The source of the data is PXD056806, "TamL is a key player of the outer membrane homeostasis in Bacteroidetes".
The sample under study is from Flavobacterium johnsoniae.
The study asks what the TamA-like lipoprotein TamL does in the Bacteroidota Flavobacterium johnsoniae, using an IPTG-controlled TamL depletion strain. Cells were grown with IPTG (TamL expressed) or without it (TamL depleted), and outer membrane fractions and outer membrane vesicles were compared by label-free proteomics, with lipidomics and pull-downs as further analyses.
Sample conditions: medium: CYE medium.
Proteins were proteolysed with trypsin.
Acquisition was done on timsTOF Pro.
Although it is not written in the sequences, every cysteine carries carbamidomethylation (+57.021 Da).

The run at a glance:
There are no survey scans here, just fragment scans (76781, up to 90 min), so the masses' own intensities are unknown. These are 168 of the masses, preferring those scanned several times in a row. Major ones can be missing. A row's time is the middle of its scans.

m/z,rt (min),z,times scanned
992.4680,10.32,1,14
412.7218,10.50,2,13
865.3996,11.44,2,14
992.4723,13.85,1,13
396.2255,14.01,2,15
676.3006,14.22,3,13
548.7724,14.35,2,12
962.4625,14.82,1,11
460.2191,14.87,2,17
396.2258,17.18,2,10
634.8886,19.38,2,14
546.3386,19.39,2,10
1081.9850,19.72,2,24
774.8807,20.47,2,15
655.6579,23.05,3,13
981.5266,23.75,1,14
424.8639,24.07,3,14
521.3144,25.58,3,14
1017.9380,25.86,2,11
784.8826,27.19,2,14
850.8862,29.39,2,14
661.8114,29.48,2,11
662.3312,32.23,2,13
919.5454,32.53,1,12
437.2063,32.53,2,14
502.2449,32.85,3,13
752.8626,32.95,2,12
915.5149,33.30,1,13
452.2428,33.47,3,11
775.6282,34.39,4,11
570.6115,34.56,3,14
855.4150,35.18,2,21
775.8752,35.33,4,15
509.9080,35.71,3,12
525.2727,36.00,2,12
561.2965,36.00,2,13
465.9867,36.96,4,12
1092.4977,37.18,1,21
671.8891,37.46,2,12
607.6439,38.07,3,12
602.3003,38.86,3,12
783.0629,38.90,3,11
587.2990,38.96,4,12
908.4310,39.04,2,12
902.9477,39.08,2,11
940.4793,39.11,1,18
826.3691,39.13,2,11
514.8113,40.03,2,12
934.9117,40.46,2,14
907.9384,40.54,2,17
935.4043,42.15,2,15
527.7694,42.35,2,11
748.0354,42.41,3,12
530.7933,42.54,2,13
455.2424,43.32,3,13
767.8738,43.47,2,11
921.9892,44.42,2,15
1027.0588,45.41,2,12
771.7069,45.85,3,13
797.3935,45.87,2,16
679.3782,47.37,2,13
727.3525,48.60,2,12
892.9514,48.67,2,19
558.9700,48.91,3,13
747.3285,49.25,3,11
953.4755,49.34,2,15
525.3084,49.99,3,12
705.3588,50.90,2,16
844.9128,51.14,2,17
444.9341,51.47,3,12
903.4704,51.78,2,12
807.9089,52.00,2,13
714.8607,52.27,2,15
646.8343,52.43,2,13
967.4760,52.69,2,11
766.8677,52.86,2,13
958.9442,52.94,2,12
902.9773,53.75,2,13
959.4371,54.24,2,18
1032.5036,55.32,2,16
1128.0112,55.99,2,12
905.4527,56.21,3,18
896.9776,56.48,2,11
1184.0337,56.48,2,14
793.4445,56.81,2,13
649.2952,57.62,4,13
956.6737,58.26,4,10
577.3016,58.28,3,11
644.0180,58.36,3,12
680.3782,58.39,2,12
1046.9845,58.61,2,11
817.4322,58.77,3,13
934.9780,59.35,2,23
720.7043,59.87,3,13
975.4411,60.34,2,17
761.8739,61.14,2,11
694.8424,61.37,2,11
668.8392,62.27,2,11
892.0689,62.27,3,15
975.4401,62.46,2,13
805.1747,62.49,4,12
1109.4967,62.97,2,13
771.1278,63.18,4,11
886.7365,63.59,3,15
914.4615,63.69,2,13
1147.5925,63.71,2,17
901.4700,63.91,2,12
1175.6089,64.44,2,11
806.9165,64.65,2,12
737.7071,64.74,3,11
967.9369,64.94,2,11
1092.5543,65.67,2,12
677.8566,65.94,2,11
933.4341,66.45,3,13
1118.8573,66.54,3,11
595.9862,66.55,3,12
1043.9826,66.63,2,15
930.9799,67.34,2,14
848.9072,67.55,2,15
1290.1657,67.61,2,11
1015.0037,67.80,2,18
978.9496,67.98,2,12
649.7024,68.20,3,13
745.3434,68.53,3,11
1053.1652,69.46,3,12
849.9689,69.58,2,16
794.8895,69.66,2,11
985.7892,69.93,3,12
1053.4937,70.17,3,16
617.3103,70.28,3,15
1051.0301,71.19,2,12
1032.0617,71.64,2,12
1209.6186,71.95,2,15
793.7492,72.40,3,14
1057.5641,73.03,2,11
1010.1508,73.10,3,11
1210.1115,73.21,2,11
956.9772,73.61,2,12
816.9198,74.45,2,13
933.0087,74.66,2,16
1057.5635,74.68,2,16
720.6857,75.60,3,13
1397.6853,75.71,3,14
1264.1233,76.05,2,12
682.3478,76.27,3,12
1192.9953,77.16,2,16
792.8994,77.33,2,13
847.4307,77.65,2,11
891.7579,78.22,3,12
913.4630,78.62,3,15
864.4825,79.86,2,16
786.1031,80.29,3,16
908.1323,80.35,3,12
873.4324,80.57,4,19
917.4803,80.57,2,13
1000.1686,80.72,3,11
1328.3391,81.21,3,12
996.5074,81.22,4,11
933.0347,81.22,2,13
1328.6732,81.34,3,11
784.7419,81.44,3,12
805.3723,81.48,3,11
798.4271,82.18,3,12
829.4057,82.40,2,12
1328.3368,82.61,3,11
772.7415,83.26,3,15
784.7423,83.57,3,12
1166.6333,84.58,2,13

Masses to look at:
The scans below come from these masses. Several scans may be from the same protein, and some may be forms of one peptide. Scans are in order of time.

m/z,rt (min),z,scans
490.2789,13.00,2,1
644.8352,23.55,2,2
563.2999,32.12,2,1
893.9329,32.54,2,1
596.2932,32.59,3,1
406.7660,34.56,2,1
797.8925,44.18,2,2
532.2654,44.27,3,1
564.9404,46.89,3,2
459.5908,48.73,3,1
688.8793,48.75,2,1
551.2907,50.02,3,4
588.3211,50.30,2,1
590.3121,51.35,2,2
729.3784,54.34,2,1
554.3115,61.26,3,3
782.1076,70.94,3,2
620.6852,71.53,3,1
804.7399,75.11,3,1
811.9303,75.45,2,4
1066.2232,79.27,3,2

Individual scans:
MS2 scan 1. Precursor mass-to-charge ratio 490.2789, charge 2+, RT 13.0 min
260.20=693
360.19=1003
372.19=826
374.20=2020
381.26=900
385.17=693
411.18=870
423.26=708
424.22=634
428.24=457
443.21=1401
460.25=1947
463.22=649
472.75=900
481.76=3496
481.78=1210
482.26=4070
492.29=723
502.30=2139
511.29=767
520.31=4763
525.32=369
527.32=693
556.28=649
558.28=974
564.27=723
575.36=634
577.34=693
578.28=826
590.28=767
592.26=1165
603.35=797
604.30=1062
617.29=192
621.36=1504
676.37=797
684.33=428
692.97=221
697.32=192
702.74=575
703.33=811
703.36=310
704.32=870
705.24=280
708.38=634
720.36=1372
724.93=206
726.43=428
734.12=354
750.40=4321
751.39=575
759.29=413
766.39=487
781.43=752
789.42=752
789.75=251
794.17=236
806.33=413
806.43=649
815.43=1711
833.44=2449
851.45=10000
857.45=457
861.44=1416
Fragment matches: 851.45 (y7), 520.31 (y4), 750.40 (y6), 482.26 (precursor-17^2 M+1), 481.76 (precursor-17^2), 833.44 (b7), 502.30 (y4-18), 460.25 (b4), 815.43 (b7-18), 621.36 (y5), 443.21 (b4-17), 720.36 (b6), 703.33 (b6-17), 603.35 (y5-18), 423.26 (y3), 260.20 (y2)
Proposed sequence: KTETPYIK, 0.99
Source protein: Polyketide cyclase / dehydrase and lipid transport (SAMN05444388_102329, A0A1M5J055)

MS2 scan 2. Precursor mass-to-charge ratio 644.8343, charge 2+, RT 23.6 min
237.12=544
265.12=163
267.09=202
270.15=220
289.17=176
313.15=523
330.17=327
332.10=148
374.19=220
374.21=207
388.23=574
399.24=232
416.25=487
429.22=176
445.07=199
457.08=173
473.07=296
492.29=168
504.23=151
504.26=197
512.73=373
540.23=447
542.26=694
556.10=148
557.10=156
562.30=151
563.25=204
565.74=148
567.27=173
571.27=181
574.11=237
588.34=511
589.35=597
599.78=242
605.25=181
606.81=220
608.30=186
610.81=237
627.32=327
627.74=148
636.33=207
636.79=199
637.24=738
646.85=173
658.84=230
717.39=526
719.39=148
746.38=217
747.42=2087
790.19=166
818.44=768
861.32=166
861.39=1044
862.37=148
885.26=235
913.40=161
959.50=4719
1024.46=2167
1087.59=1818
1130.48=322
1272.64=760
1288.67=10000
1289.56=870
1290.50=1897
Fragment matches: 1288.67 (precursor), 959.50 (y8), 747.42 (y6), 1087.59 (y9), 542.26 (b5), 313.15 (b3-17), 330.17 (b3), 374.21 (y6^2), 636.33 (precursor-17^2), 913.40 (b8-17)
Proposed sequence: SNKPDPYQALR, 0.90
Source protein: Multidrug efflux pump Tap (SAMN05444388_111112, A0A1M5TFB4)

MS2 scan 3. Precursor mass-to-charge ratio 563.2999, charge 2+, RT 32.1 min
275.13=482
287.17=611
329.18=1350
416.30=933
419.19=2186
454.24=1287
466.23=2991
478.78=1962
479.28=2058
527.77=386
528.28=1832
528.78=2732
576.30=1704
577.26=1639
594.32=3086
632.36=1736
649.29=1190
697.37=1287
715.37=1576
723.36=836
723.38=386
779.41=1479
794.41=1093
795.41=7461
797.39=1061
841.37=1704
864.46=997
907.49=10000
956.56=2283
Fragment matches: 907.49 (y8), 594.32 (y5), 466.23 (y4), 329.18 (internal AEK), 454.24 (y8^2), 794.41 (y7), 864.46 (b8), 723.36 (y6), 527.77 (y9^2)
Proposed sequence: AFIAEKGFDK, 0.99
Source protein: ATPase AAA-2 domain protein (Fjoh_2583, A5FGR7)

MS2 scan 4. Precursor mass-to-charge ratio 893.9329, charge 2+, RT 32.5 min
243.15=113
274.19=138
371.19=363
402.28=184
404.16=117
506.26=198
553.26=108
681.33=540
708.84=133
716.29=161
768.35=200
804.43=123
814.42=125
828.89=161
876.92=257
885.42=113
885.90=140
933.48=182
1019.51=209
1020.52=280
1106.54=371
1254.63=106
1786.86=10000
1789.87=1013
Fragment matches: 1786.86 (precursor), 681.33 (b5), 1106.54 (y10), 371.19 (b3), 1019.51 (y9), 768.35 (b6), 402.28 (y3), 828.89 (y14-17^2), 274.19 (y2), 708.84 (y12^2), 885.42 (precursor-17^2)
Proposed sequence: LQEYFSSENETGKVR, 0.90
Source protein: Luciferase-like monooxygenase (Fjoh_1983, A5FIF4)

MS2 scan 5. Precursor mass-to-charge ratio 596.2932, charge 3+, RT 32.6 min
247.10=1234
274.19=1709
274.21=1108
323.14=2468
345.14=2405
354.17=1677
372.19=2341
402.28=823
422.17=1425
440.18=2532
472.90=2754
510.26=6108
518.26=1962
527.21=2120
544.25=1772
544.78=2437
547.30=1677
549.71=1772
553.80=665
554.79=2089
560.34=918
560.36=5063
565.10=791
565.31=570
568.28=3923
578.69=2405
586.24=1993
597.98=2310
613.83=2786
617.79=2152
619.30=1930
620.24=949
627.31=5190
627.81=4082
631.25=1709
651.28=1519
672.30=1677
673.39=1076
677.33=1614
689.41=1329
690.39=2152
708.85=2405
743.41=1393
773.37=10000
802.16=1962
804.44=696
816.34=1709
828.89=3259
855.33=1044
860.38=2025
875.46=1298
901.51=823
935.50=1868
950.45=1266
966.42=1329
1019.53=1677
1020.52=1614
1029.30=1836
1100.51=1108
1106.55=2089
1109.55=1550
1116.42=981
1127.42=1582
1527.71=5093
Same neutral mass as scan 4, in a different charge state and at about the same time. The peaks in common include scan 4's y2, y3, y9, y10 and y12^2.
Fragment matches: 773.37 (y13^2), 510.26 (y9^2), 627.31 (y11^2), 1527.71 (y13-18), 560.36 (y5), 828.89 (y14-17^2), 472.90 (y12^3), 544.78 (y10-18^2), 345.14 (internal NET), 708.85 (y12^2), 1106.55 (y10), 274.19 (y2), 354.17 (b3-17), 1019.53 (y9), 689.41 (y6), 966.42 (b8-18), 402.28 (y3)
Proposed sequence: LQEYFSSENETGKVR, 0.99
Source protein: Luciferase-like monooxygenase (Fjoh_1983, A5FIF4)

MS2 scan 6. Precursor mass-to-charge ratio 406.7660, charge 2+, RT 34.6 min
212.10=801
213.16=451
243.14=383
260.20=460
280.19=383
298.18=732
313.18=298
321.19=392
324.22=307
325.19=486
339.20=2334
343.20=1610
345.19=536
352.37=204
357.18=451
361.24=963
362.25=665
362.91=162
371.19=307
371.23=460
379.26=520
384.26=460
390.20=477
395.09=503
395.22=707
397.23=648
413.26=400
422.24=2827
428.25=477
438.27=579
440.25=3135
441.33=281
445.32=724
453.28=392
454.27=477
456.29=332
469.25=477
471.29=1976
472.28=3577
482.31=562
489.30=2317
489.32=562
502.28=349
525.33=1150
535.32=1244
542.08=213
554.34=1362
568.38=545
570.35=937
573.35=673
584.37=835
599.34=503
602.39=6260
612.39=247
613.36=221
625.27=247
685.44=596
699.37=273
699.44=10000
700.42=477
Fragment matches: 699.44 (y6), 602.39 (y5), 472.28 (y4-17), 440.25 (internal PIQT), 339.20 (internal PIQ), 489.30 (y4), 471.29 (y4-18), 343.20 (internal IQT), 535.32 (b5-18), 361.24 (y3), 584.37 (y5-18), 325.19 (internal IQT-18), 260.20 (y2), 324.22 (b3)
Proposed sequence: IPIQTLK, 0.98
Source protein: UDP-glucuronate decarboxylase (Fjoh_1037, A5FL45)

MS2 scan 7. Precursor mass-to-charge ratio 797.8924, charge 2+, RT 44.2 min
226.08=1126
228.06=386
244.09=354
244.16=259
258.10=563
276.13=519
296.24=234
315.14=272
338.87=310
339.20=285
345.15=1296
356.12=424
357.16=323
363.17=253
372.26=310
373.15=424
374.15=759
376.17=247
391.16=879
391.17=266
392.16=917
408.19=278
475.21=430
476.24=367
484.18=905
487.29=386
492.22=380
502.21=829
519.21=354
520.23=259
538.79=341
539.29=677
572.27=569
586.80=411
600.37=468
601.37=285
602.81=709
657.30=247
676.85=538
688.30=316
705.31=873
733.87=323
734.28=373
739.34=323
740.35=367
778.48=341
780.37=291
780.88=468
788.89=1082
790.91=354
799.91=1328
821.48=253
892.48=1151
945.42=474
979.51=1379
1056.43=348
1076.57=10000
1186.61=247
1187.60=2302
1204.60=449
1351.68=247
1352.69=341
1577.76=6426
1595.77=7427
Fragment matches: 1076.57 (y9), 1187.60 (y10-17), 979.51 (y8), 892.48 (y7), 226.08 (b2-18), 788.89 (precursor-18^2), 391.16 (b3), 705.31 (internal PSEYLD), 602.81 (y10^2), 600.37 (y5), 373.15 (b3-18), 487.29 (y4), 244.09 (b2), 519.21 (b4), 538.79 (y9^2), 1352.69 (y11 M+1), 372.26 (y3), 244.16 (y2), 363.17 (a3), 1186.61 (y10-18), 1351.68 (y11)
Proposed sequence: ENFQPSEYLDKPK, 0.99
Source protein: Luciferase-like monooxygenase (Fjoh_1983, A5FIF4)

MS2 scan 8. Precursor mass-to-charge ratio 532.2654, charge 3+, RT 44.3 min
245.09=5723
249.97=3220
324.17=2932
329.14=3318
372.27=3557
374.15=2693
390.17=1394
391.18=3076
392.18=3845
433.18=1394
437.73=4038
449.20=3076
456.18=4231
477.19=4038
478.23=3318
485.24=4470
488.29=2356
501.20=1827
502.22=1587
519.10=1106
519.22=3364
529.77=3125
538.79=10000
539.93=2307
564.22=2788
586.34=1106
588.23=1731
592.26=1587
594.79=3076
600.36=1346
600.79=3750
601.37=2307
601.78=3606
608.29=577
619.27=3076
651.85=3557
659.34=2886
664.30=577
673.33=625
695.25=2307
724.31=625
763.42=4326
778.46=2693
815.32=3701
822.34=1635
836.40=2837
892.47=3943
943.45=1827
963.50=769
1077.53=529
Same neutral mass as scan 7, in a different charge state and at about the same time. Recurring here: that scan's b4, y3, y5, y7 and y9^2.
Fragment matches: 538.79 (y9^2), 763.42 (y6), 437.73 (y7-18^2), 892.47 (y7), 392.18 (internal YLD), 815.32 (b7-17), 372.27 (y3), 519.22 (b4), 529.77 (y9-18^2), 390.17 (internal NFQ), 600.36 (y5)
Proposed sequence: ENFQPSEYLDKPK, 0.90
Source protein: Luciferase-like monooxygenase (Fjoh_1983, A5FIF4)

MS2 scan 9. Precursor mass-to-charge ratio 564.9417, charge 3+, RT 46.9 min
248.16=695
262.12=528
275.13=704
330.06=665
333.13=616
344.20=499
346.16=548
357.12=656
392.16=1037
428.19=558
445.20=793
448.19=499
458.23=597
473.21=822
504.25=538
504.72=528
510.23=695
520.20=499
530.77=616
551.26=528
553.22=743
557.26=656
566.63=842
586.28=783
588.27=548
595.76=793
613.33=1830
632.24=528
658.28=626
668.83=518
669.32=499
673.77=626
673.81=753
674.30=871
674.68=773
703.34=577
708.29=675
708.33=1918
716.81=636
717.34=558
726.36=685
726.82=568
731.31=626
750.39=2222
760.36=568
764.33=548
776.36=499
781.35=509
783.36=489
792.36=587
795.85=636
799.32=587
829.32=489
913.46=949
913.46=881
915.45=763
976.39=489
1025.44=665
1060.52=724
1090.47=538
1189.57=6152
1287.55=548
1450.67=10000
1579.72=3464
Fragment matches: 1450.67 (y11), 1189.57 (y9), 1579.72 (y12), 750.39 (y6), 613.33 (y5), 913.46 (y7), 586.28 (y9-18^2), 553.22 (internal YHHD), 1060.52 (y8), 275.13 (internal HH), 248.16 (y2), 658.28 (b10-17^2), 530.77 (y8^2), 717.34 (y11-17^2), 504.25 (b4), 668.83 (y10^2), 781.35 (y12-18^2), 520.20 (internal ENFE)
Proposed sequence: LENFEFYHHDITK, 0.99
Source protein: UDP-glucuronate decarboxylase (Fjoh_1037, A5FL45)

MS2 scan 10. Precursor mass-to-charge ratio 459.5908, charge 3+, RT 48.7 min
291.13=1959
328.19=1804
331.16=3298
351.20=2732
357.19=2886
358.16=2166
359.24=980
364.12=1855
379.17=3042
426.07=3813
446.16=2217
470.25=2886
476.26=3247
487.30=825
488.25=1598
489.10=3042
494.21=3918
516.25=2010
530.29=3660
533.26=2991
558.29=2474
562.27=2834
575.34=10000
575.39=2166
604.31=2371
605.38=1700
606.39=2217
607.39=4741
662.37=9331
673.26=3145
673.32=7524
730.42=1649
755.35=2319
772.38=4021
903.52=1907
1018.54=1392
Fragment matches: 673.32 (b6), 772.38 (b7), 530.29 (a5), 558.29 (b5), 755.35 (b7-17), 605.38 (y5), 359.24 (y3)
Proposed sequence: KVESNDVFVAIR, 0.90
Source protein: UDP-N-acetylmuramoyl-L-alanyl-D-glutamate--2,6-diaminopimelate ligase (murE, A0A1M5FUH5)
Probably mixed in: AKFEQLSDTLVK/3 at m/z 460.26, with 575.34 (y5), 604.31 (b5), 662.37 (y6), 903.52 (y8)

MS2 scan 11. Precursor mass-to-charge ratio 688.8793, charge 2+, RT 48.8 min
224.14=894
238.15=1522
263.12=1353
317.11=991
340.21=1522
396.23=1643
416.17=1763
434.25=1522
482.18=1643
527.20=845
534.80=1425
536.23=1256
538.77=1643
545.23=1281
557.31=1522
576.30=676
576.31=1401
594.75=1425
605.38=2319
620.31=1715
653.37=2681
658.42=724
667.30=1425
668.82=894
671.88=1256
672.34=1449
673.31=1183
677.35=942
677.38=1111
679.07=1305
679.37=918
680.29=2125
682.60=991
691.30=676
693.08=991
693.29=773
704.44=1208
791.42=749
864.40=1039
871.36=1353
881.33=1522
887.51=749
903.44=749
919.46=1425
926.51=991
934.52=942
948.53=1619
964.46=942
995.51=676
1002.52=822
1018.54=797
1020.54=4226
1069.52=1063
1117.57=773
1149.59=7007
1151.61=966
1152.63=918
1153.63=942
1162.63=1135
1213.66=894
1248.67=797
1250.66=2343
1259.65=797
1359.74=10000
Fragment matches: 1149.59 (y10), 1020.54 (y9), 605.38 (y5), 919.46 (b8), 704.44 (y6), 673.31 (b6), 1018.54 (b9), 1248.67 (y11)
Proposed sequence: KVESNDVFVAIR, 0.99
Source protein: UDP-N-acetylmuramoyl-L-alanyl-D-glutamate--2,6-diaminopimelate ligase (murE, A0A1M5FUH5)

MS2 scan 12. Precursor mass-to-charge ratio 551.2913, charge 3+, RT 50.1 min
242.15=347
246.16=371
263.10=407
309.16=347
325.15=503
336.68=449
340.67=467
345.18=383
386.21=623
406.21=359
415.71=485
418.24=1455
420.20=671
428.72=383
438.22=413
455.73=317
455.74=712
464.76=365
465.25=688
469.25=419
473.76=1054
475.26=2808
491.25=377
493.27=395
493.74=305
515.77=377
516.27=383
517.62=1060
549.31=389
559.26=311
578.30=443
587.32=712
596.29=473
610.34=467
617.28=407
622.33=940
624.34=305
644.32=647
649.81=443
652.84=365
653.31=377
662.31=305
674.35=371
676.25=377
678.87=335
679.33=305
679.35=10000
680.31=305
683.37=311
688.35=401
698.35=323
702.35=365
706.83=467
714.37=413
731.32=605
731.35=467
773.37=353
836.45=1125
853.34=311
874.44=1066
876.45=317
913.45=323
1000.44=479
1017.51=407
Fragment matches: 679.35 (y7), 475.26 (y5), 418.24 (y4), 874.44 (b8), 622.33 (y6), 263.10 (internal DF), 345.18 (b6^2), 516.27 (b10^2 M+1), 515.77 (b10^2), 246.16 (y2), 242.15 (b2)
Proposed sequence: QLKDFGQGVGFGTAAR, 0.99
Source protein: ATPase AAA-2 domain protein (Fjoh_2583, A5FGR7)

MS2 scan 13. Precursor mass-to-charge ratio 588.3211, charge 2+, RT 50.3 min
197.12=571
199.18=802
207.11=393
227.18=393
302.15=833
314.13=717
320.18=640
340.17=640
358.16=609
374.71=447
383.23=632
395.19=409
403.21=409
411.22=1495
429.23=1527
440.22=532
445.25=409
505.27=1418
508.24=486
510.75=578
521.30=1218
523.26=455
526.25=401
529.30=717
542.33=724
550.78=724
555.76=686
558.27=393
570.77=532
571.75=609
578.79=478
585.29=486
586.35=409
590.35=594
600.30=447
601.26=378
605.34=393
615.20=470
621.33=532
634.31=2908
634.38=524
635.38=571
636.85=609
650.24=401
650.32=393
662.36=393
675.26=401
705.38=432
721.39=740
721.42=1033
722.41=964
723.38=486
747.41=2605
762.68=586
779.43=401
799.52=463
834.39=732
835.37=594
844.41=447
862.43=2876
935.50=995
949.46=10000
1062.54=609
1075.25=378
Fragment matches: 949.46 (y9), 634.31 (y6), 862.43 (y8), 747.41 (y7), 429.23 (b4), 411.22 (b4-18), 505.27 (y5), 302.15 (y3-17), 199.18 (a2), 542.33 (b5), 1062.54 (y10), 523.26 (y10-17^2), 844.41 (y8-18), 227.18 (b2)
Proposed sequence: LLSDLESVSGR, 0.99
Source protein: UDP-N-acetylmuramoyl-L-alanyl-D-glutamate--2,6-diaminopimelate ligase (murE, A0A1M5FUH5)
Probably mixed in: ELDVSISTVSK/2 at m/z 589.32, with 358.16 (b3), 521.30 (y5), 634.38 (y6), 935.50 (y9)

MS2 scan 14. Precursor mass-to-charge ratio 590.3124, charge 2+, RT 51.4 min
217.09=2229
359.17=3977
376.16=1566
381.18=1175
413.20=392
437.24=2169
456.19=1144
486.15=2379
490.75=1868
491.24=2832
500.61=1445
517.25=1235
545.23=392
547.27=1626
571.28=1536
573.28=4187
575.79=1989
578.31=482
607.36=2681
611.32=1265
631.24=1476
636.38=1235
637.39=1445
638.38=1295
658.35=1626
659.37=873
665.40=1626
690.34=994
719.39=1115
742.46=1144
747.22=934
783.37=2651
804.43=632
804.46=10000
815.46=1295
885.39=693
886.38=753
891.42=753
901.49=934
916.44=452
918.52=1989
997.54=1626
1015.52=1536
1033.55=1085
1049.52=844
Fragment matches: 804.46 (y7), 918.52 (y8), 658.35 (internal PAFQTL), 376.16 (b3), 1015.52 (b9-18), 636.38 (y5), 456.19 (b4-17), 901.49 (y8-17)
Proposed sequence: FNNPAFQTLK, 0.90
Source protein: Hypothetical lipoprotein (Fjoh_1302, A5FKE0)

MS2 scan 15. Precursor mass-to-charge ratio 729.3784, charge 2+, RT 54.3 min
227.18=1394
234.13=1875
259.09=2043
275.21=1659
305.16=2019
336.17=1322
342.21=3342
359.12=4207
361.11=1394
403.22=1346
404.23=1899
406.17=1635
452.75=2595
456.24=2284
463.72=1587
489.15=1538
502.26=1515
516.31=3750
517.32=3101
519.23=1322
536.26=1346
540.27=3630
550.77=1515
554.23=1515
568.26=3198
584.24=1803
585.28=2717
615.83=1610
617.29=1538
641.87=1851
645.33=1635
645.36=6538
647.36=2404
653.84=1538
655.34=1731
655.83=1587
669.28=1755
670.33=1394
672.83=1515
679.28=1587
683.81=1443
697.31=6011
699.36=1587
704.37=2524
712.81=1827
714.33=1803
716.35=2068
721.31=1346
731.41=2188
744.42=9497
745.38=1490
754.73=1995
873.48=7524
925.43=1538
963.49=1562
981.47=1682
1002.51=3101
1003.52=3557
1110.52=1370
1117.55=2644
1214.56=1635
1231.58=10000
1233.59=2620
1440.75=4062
Fragment matches: 1231.58 (y10), 744.42 (y6), 873.48 (y7), 645.36 (y5), 697.31 (b6-17), 359.12 (internal DNE), 516.31 (y4), 1003.52 (y8 M+1), 342.21 (b3), 568.26 (b5-17), 1002.51 (y8), 585.28 (b5), 456.24 (b4), 259.09 (internal EE), 714.33 (b6), 1214.56 (y10-17), 925.43 (b8-17), 672.83 (y11^2), 227.18 (b2), 403.22 (y3)
Proposed sequence: LIDNEEVEIVER, 0.99
Source protein: Zinc finger, SWIM domain protein (Fjoh_4732, A5FAP2)

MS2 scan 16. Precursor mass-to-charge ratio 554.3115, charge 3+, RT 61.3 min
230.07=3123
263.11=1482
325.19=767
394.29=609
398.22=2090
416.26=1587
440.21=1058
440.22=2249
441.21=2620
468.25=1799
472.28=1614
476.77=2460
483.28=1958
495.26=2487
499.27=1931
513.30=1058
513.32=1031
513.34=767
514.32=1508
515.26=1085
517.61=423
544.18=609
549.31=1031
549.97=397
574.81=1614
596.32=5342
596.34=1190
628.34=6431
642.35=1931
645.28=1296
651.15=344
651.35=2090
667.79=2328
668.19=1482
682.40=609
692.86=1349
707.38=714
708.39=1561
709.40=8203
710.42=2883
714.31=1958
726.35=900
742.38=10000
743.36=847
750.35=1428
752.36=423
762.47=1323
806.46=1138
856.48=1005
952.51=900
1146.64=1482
Fragment matches: 742.38 (y6), 709.40 (b6), 628.34 (y5), 596.32 (b5), 476.77 (y8^2), 499.27 (b4), 468.25 (y8-17^2), 574.81 (b10^2), 416.26 (y3), 806.46 (b7), 952.51 (y8), 325.19 (internal PIN)
Proposed sequence: VVYHPLPINDPLQR, 0.99
Source protein: UDP-glucuronate decarboxylase (Fjoh_1037, A5FL45)

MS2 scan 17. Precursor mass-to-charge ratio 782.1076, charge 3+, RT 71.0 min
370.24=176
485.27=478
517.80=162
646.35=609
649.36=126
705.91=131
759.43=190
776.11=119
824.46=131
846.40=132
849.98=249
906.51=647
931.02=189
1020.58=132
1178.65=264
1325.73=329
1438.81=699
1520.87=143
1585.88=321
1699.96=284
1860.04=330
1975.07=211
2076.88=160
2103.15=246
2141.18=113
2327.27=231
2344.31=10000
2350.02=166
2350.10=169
Fragment matches: 2344.31 (precursor), 1438.81 (b14), 906.51 (y9), 646.35 (y7), 485.27 (b5), 1860.04 (y18), 1325.73 (b13), 1585.88 (b15), 1178.65 (b12), 849.98 (b16^2), 2103.15 (y20), 1975.07 (y19), 759.43 (y8), 370.24 (b4), 517.80 (b10^2), 1520.87 (y15), 824.46 (b8), 776.11 (precursor-18^3), 2141.18 (b21)
Proposed sequence: AGLKDPNKPIGSFIFLGQTGVGK, 0.99
Source protein: ATPase AAA-2 domain protein (Fjoh_2583, A5FGR7)

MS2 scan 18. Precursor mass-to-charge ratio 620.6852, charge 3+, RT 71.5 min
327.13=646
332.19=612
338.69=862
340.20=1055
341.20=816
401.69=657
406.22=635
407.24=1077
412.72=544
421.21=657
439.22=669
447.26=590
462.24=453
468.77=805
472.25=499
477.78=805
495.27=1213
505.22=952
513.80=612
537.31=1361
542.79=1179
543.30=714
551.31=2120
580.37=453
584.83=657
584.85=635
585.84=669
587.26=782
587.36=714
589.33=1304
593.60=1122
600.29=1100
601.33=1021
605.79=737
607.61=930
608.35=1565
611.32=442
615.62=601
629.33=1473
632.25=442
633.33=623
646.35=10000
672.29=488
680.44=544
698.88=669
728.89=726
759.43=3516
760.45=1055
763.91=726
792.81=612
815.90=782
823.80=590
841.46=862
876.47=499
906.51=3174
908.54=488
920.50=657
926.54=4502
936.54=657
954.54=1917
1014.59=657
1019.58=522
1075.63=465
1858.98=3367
Relative to scan 17, this peptide measures about 484.27 Da lighter. Shared peaks include scan 17's y7, y8 and y9. Moved by the same mass: scan 17's b8 to 340.20 (b3 here), b13 to 841.46 (b8 here), b14 to 954.54 (b9 here).
Fragment matches: 646.35 (y7), 926.54 (a9), 759.43 (y8), 906.51 (y9), 551.31 (b10^2), 954.54 (b9), 629.33 (y7-17), 589.33 (y6), 542.79 (b10-17^2), 340.20 (b3), 338.69 (b7-18^2), 841.46 (b8), 468.77 (b9-18^2), 477.78 (b9^2), 936.54 (b9-18), 412.72 (b8-17^2), 1019.58 (y10)
Proposed sequence: PNKPIGSFIFLGQTGVGK, 0.90
Source protein: ATPase AAA-2 domain protein (Fjoh_2583, A5FGR7)

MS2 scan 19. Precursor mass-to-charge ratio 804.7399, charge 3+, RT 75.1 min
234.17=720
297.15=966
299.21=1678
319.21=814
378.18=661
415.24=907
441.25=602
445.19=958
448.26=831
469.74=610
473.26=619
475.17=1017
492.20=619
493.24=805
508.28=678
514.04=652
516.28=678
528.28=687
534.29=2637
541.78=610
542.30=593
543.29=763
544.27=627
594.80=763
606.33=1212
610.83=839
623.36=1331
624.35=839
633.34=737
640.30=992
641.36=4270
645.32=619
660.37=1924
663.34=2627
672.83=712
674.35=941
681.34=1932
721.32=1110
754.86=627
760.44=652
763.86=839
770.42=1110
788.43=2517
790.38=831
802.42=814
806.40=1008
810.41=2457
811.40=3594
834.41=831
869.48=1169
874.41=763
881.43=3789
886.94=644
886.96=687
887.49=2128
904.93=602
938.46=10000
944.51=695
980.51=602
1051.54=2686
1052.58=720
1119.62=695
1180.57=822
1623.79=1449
Fragment matches: 938.46 (y10), 641.36 (b7), 881.43 (y9), 1051.54 (y11), 534.29 (y6), 663.34 (y7), 788.43 (b8), 810.41 (y8), 887.49 (b9), 623.36 (b7-18), 869.48 (b9-18), 770.42 (b8-18), 1180.57 (y12), 944.51 (b10), 528.28 (b6), 516.28 (y6-18), 760.44 (a8), 754.86 (y16-17^2), 645.32 (y7-18), 469.74 (y10^2), 441.25 (b5)
Proposed sequence: VGAVNSIFVGSSNELGAFESGATAK, 0.99
Source protein: Multidrug efflux pump Tap (SAMN05444388_111112, A0A1M5TFB4)

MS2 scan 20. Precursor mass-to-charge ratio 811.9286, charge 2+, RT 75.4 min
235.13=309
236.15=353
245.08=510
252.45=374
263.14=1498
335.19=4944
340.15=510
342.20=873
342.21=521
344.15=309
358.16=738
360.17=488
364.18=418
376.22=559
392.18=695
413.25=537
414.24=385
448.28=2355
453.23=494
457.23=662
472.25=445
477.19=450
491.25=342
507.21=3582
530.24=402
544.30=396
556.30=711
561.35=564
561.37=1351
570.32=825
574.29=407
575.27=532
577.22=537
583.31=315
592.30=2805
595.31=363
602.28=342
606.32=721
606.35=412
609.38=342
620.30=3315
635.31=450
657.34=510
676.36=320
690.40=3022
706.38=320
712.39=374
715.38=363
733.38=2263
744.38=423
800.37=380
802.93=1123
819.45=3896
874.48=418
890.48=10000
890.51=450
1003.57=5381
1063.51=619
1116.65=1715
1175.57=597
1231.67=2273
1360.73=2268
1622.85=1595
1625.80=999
Fragment matches: 890.48 (y8), 1003.57 (y9), 335.19 (y3), 819.45 (y7), 507.21 (b4), 620.30 (b5), 690.40 (y6), 592.30 (a5), 448.28 (y4), 1231.67 (y11), 1360.73 (y12), 733.38 (b6), 1116.65 (y10), 1622.85 (precursor), 263.14 (b2), 561.37 (y5), 802.93 (precursor-18^2), 392.18 (b3), 457.23 (internal VEDL), 1175.57 (b10), 342.21 (internal DLL), 245.08 (internal ED), 364.18 (a3), 602.28 (b5-18), 344.15 (internal VED)
Proposed sequence: YVEDLLAEEIITSK, 0.99
Source protein: ATPase AAA-2 domain protein (Fjoh_2583, A5FGR7)

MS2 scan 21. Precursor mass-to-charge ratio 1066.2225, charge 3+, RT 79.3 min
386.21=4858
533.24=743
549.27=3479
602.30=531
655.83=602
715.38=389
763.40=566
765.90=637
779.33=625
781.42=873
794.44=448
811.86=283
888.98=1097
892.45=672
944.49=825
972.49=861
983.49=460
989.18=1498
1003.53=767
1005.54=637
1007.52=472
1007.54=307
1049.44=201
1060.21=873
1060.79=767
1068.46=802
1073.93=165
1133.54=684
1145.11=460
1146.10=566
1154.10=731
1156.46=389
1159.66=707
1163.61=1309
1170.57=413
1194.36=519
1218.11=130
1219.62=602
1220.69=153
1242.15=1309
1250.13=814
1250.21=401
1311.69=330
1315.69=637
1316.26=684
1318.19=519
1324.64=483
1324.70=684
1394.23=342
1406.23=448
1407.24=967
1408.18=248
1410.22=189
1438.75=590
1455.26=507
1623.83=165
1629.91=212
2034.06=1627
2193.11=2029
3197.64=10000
Fragment matches: 386.21 (y3), 549.27 (y4), 2034.06 (b20), 1163.61 (y10), 1060.21 (precursor-18^3), 1133.54 (b12-17), 1324.70 (b26^2), 892.45 (y7), 1005.54 (y8), 1315.69 (b26-18^2), 655.83 (y11^2), 1438.75 (y12), 763.40 (y6), 602.30 (b7), 1406.23 (b27^2), 715.38 (b8), 1629.91 (b17)
Proposed sequence: VGSGGIMLPNHSPLVVAEQFGTLETLYPNR, 0.90
Source protein: Luciferase-like monooxygenase (Fjoh_1983, A5FIF4)

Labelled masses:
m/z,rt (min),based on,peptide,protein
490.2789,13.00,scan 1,KTETPYIK,Polyketide cyclase / dehydrase and lipid transport (A0A1M5J055)
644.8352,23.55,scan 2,SNKPDPYQALR,Multidrug efflux pump Tap (A0A1M5TFB4)
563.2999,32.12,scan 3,AFIAEKGFDK,ATPase AAA-2 domain protein (A5FGR7)
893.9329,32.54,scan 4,LQEYFSSENETGKVR,Luciferase-like monooxygenase (A5FIF4)
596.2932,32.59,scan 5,LQEYFSSENETGKVR,Luciferase-like monooxygenase (A5FIF4)
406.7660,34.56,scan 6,IPIQTLK,UDP-glucuronate decarboxylase (A5FL45)
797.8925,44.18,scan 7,ENFQPSEYLDKPK,Luciferase-like monooxygenase (A5FIF4)
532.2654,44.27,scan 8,ENFQPSEYLDKPK,Luciferase-like monooxygenase (A5FIF4)
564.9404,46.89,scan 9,LENFEFYHHDITK,UDP-glucuronate decarboxylase (A5FL45)
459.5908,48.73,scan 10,KVESNDVFVAIR,murE
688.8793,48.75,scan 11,KVESNDVFVAIR,murE
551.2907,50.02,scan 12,QLKDFGQGVGFGTAAR,ATPase AAA-2 domain protein (A5FGR7)
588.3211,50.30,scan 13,LLSDLESVSGR,murE
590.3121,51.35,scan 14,FNNPAFQTLK,Hypothetical lipoprotein (A5FKE0)
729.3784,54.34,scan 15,LIDNEEVEIVER,"Zinc finger, SWIM domain protein (A5FAP2)"
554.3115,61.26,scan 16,VVYHPLPINDPLQR,UDP-glucuronate decarboxylase (A5FL45)
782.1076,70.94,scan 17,AGLKDPNKPIGSFIFLGQTGVGK,ATPase AAA-2 domain protein (A5FGR7)
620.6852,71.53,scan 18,PNKPIGSFIFLGQTGVGK,ATPase AAA-2 domain protein (A5FGR7)
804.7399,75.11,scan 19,VGAVNSIFVGSSNELGAFESGATAK,Multidrug efflux pump Tap (A0A1M5TFB4)
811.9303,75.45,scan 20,YVEDLLAEEIITSK,ATPase AAA-2 domain protein (A5FGR7)
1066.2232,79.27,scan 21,VGSGGIMLPNHSPLVVAEQFGTLETLYPNR,Luciferase-like monooxygenase (A5FIF4)

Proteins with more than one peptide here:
- Scans 2 and 19: 2 peptides of Multidrug efflux pump Tap (SAMN05444388_111112, A0A1M5TFB4). These scans cover residues 6-16 and 358-382 of its 427 residues.
- Scans 3, 12, 17, 18 and 20: 5 peptides of ATPase AAA-2 domain protein (Fjoh_2583, A5FGR7). These scans cover residues 559-581, 694-709, 781-790 and 804-817 of its 848 residues.
- Scans 4, 5, 7, 8 and 21: 3 peptides of Luciferase-like monooxygenase (Fjoh_1983, A5FIF4). These scans cover residues 75-104, 141-155 and 206-218 of its 338 residues.
- Scans 6, 9 and 16: 3 peptides of UDP-glucuronate decarboxylase (Fjoh_1037, A5FL45). These scans cover residues 48-60, 86-92 and 263-276 of its 327 residues.
- Scans 10, 11 and 13: 2 peptides of UDP-N-acetylmuramoyl-L-alanyl-D-glutamate--2,6-diaminopimelate ligase (murE, A0A1M5FUH5). These scans cover residues 33-44 and 319-329 of its 487 residues.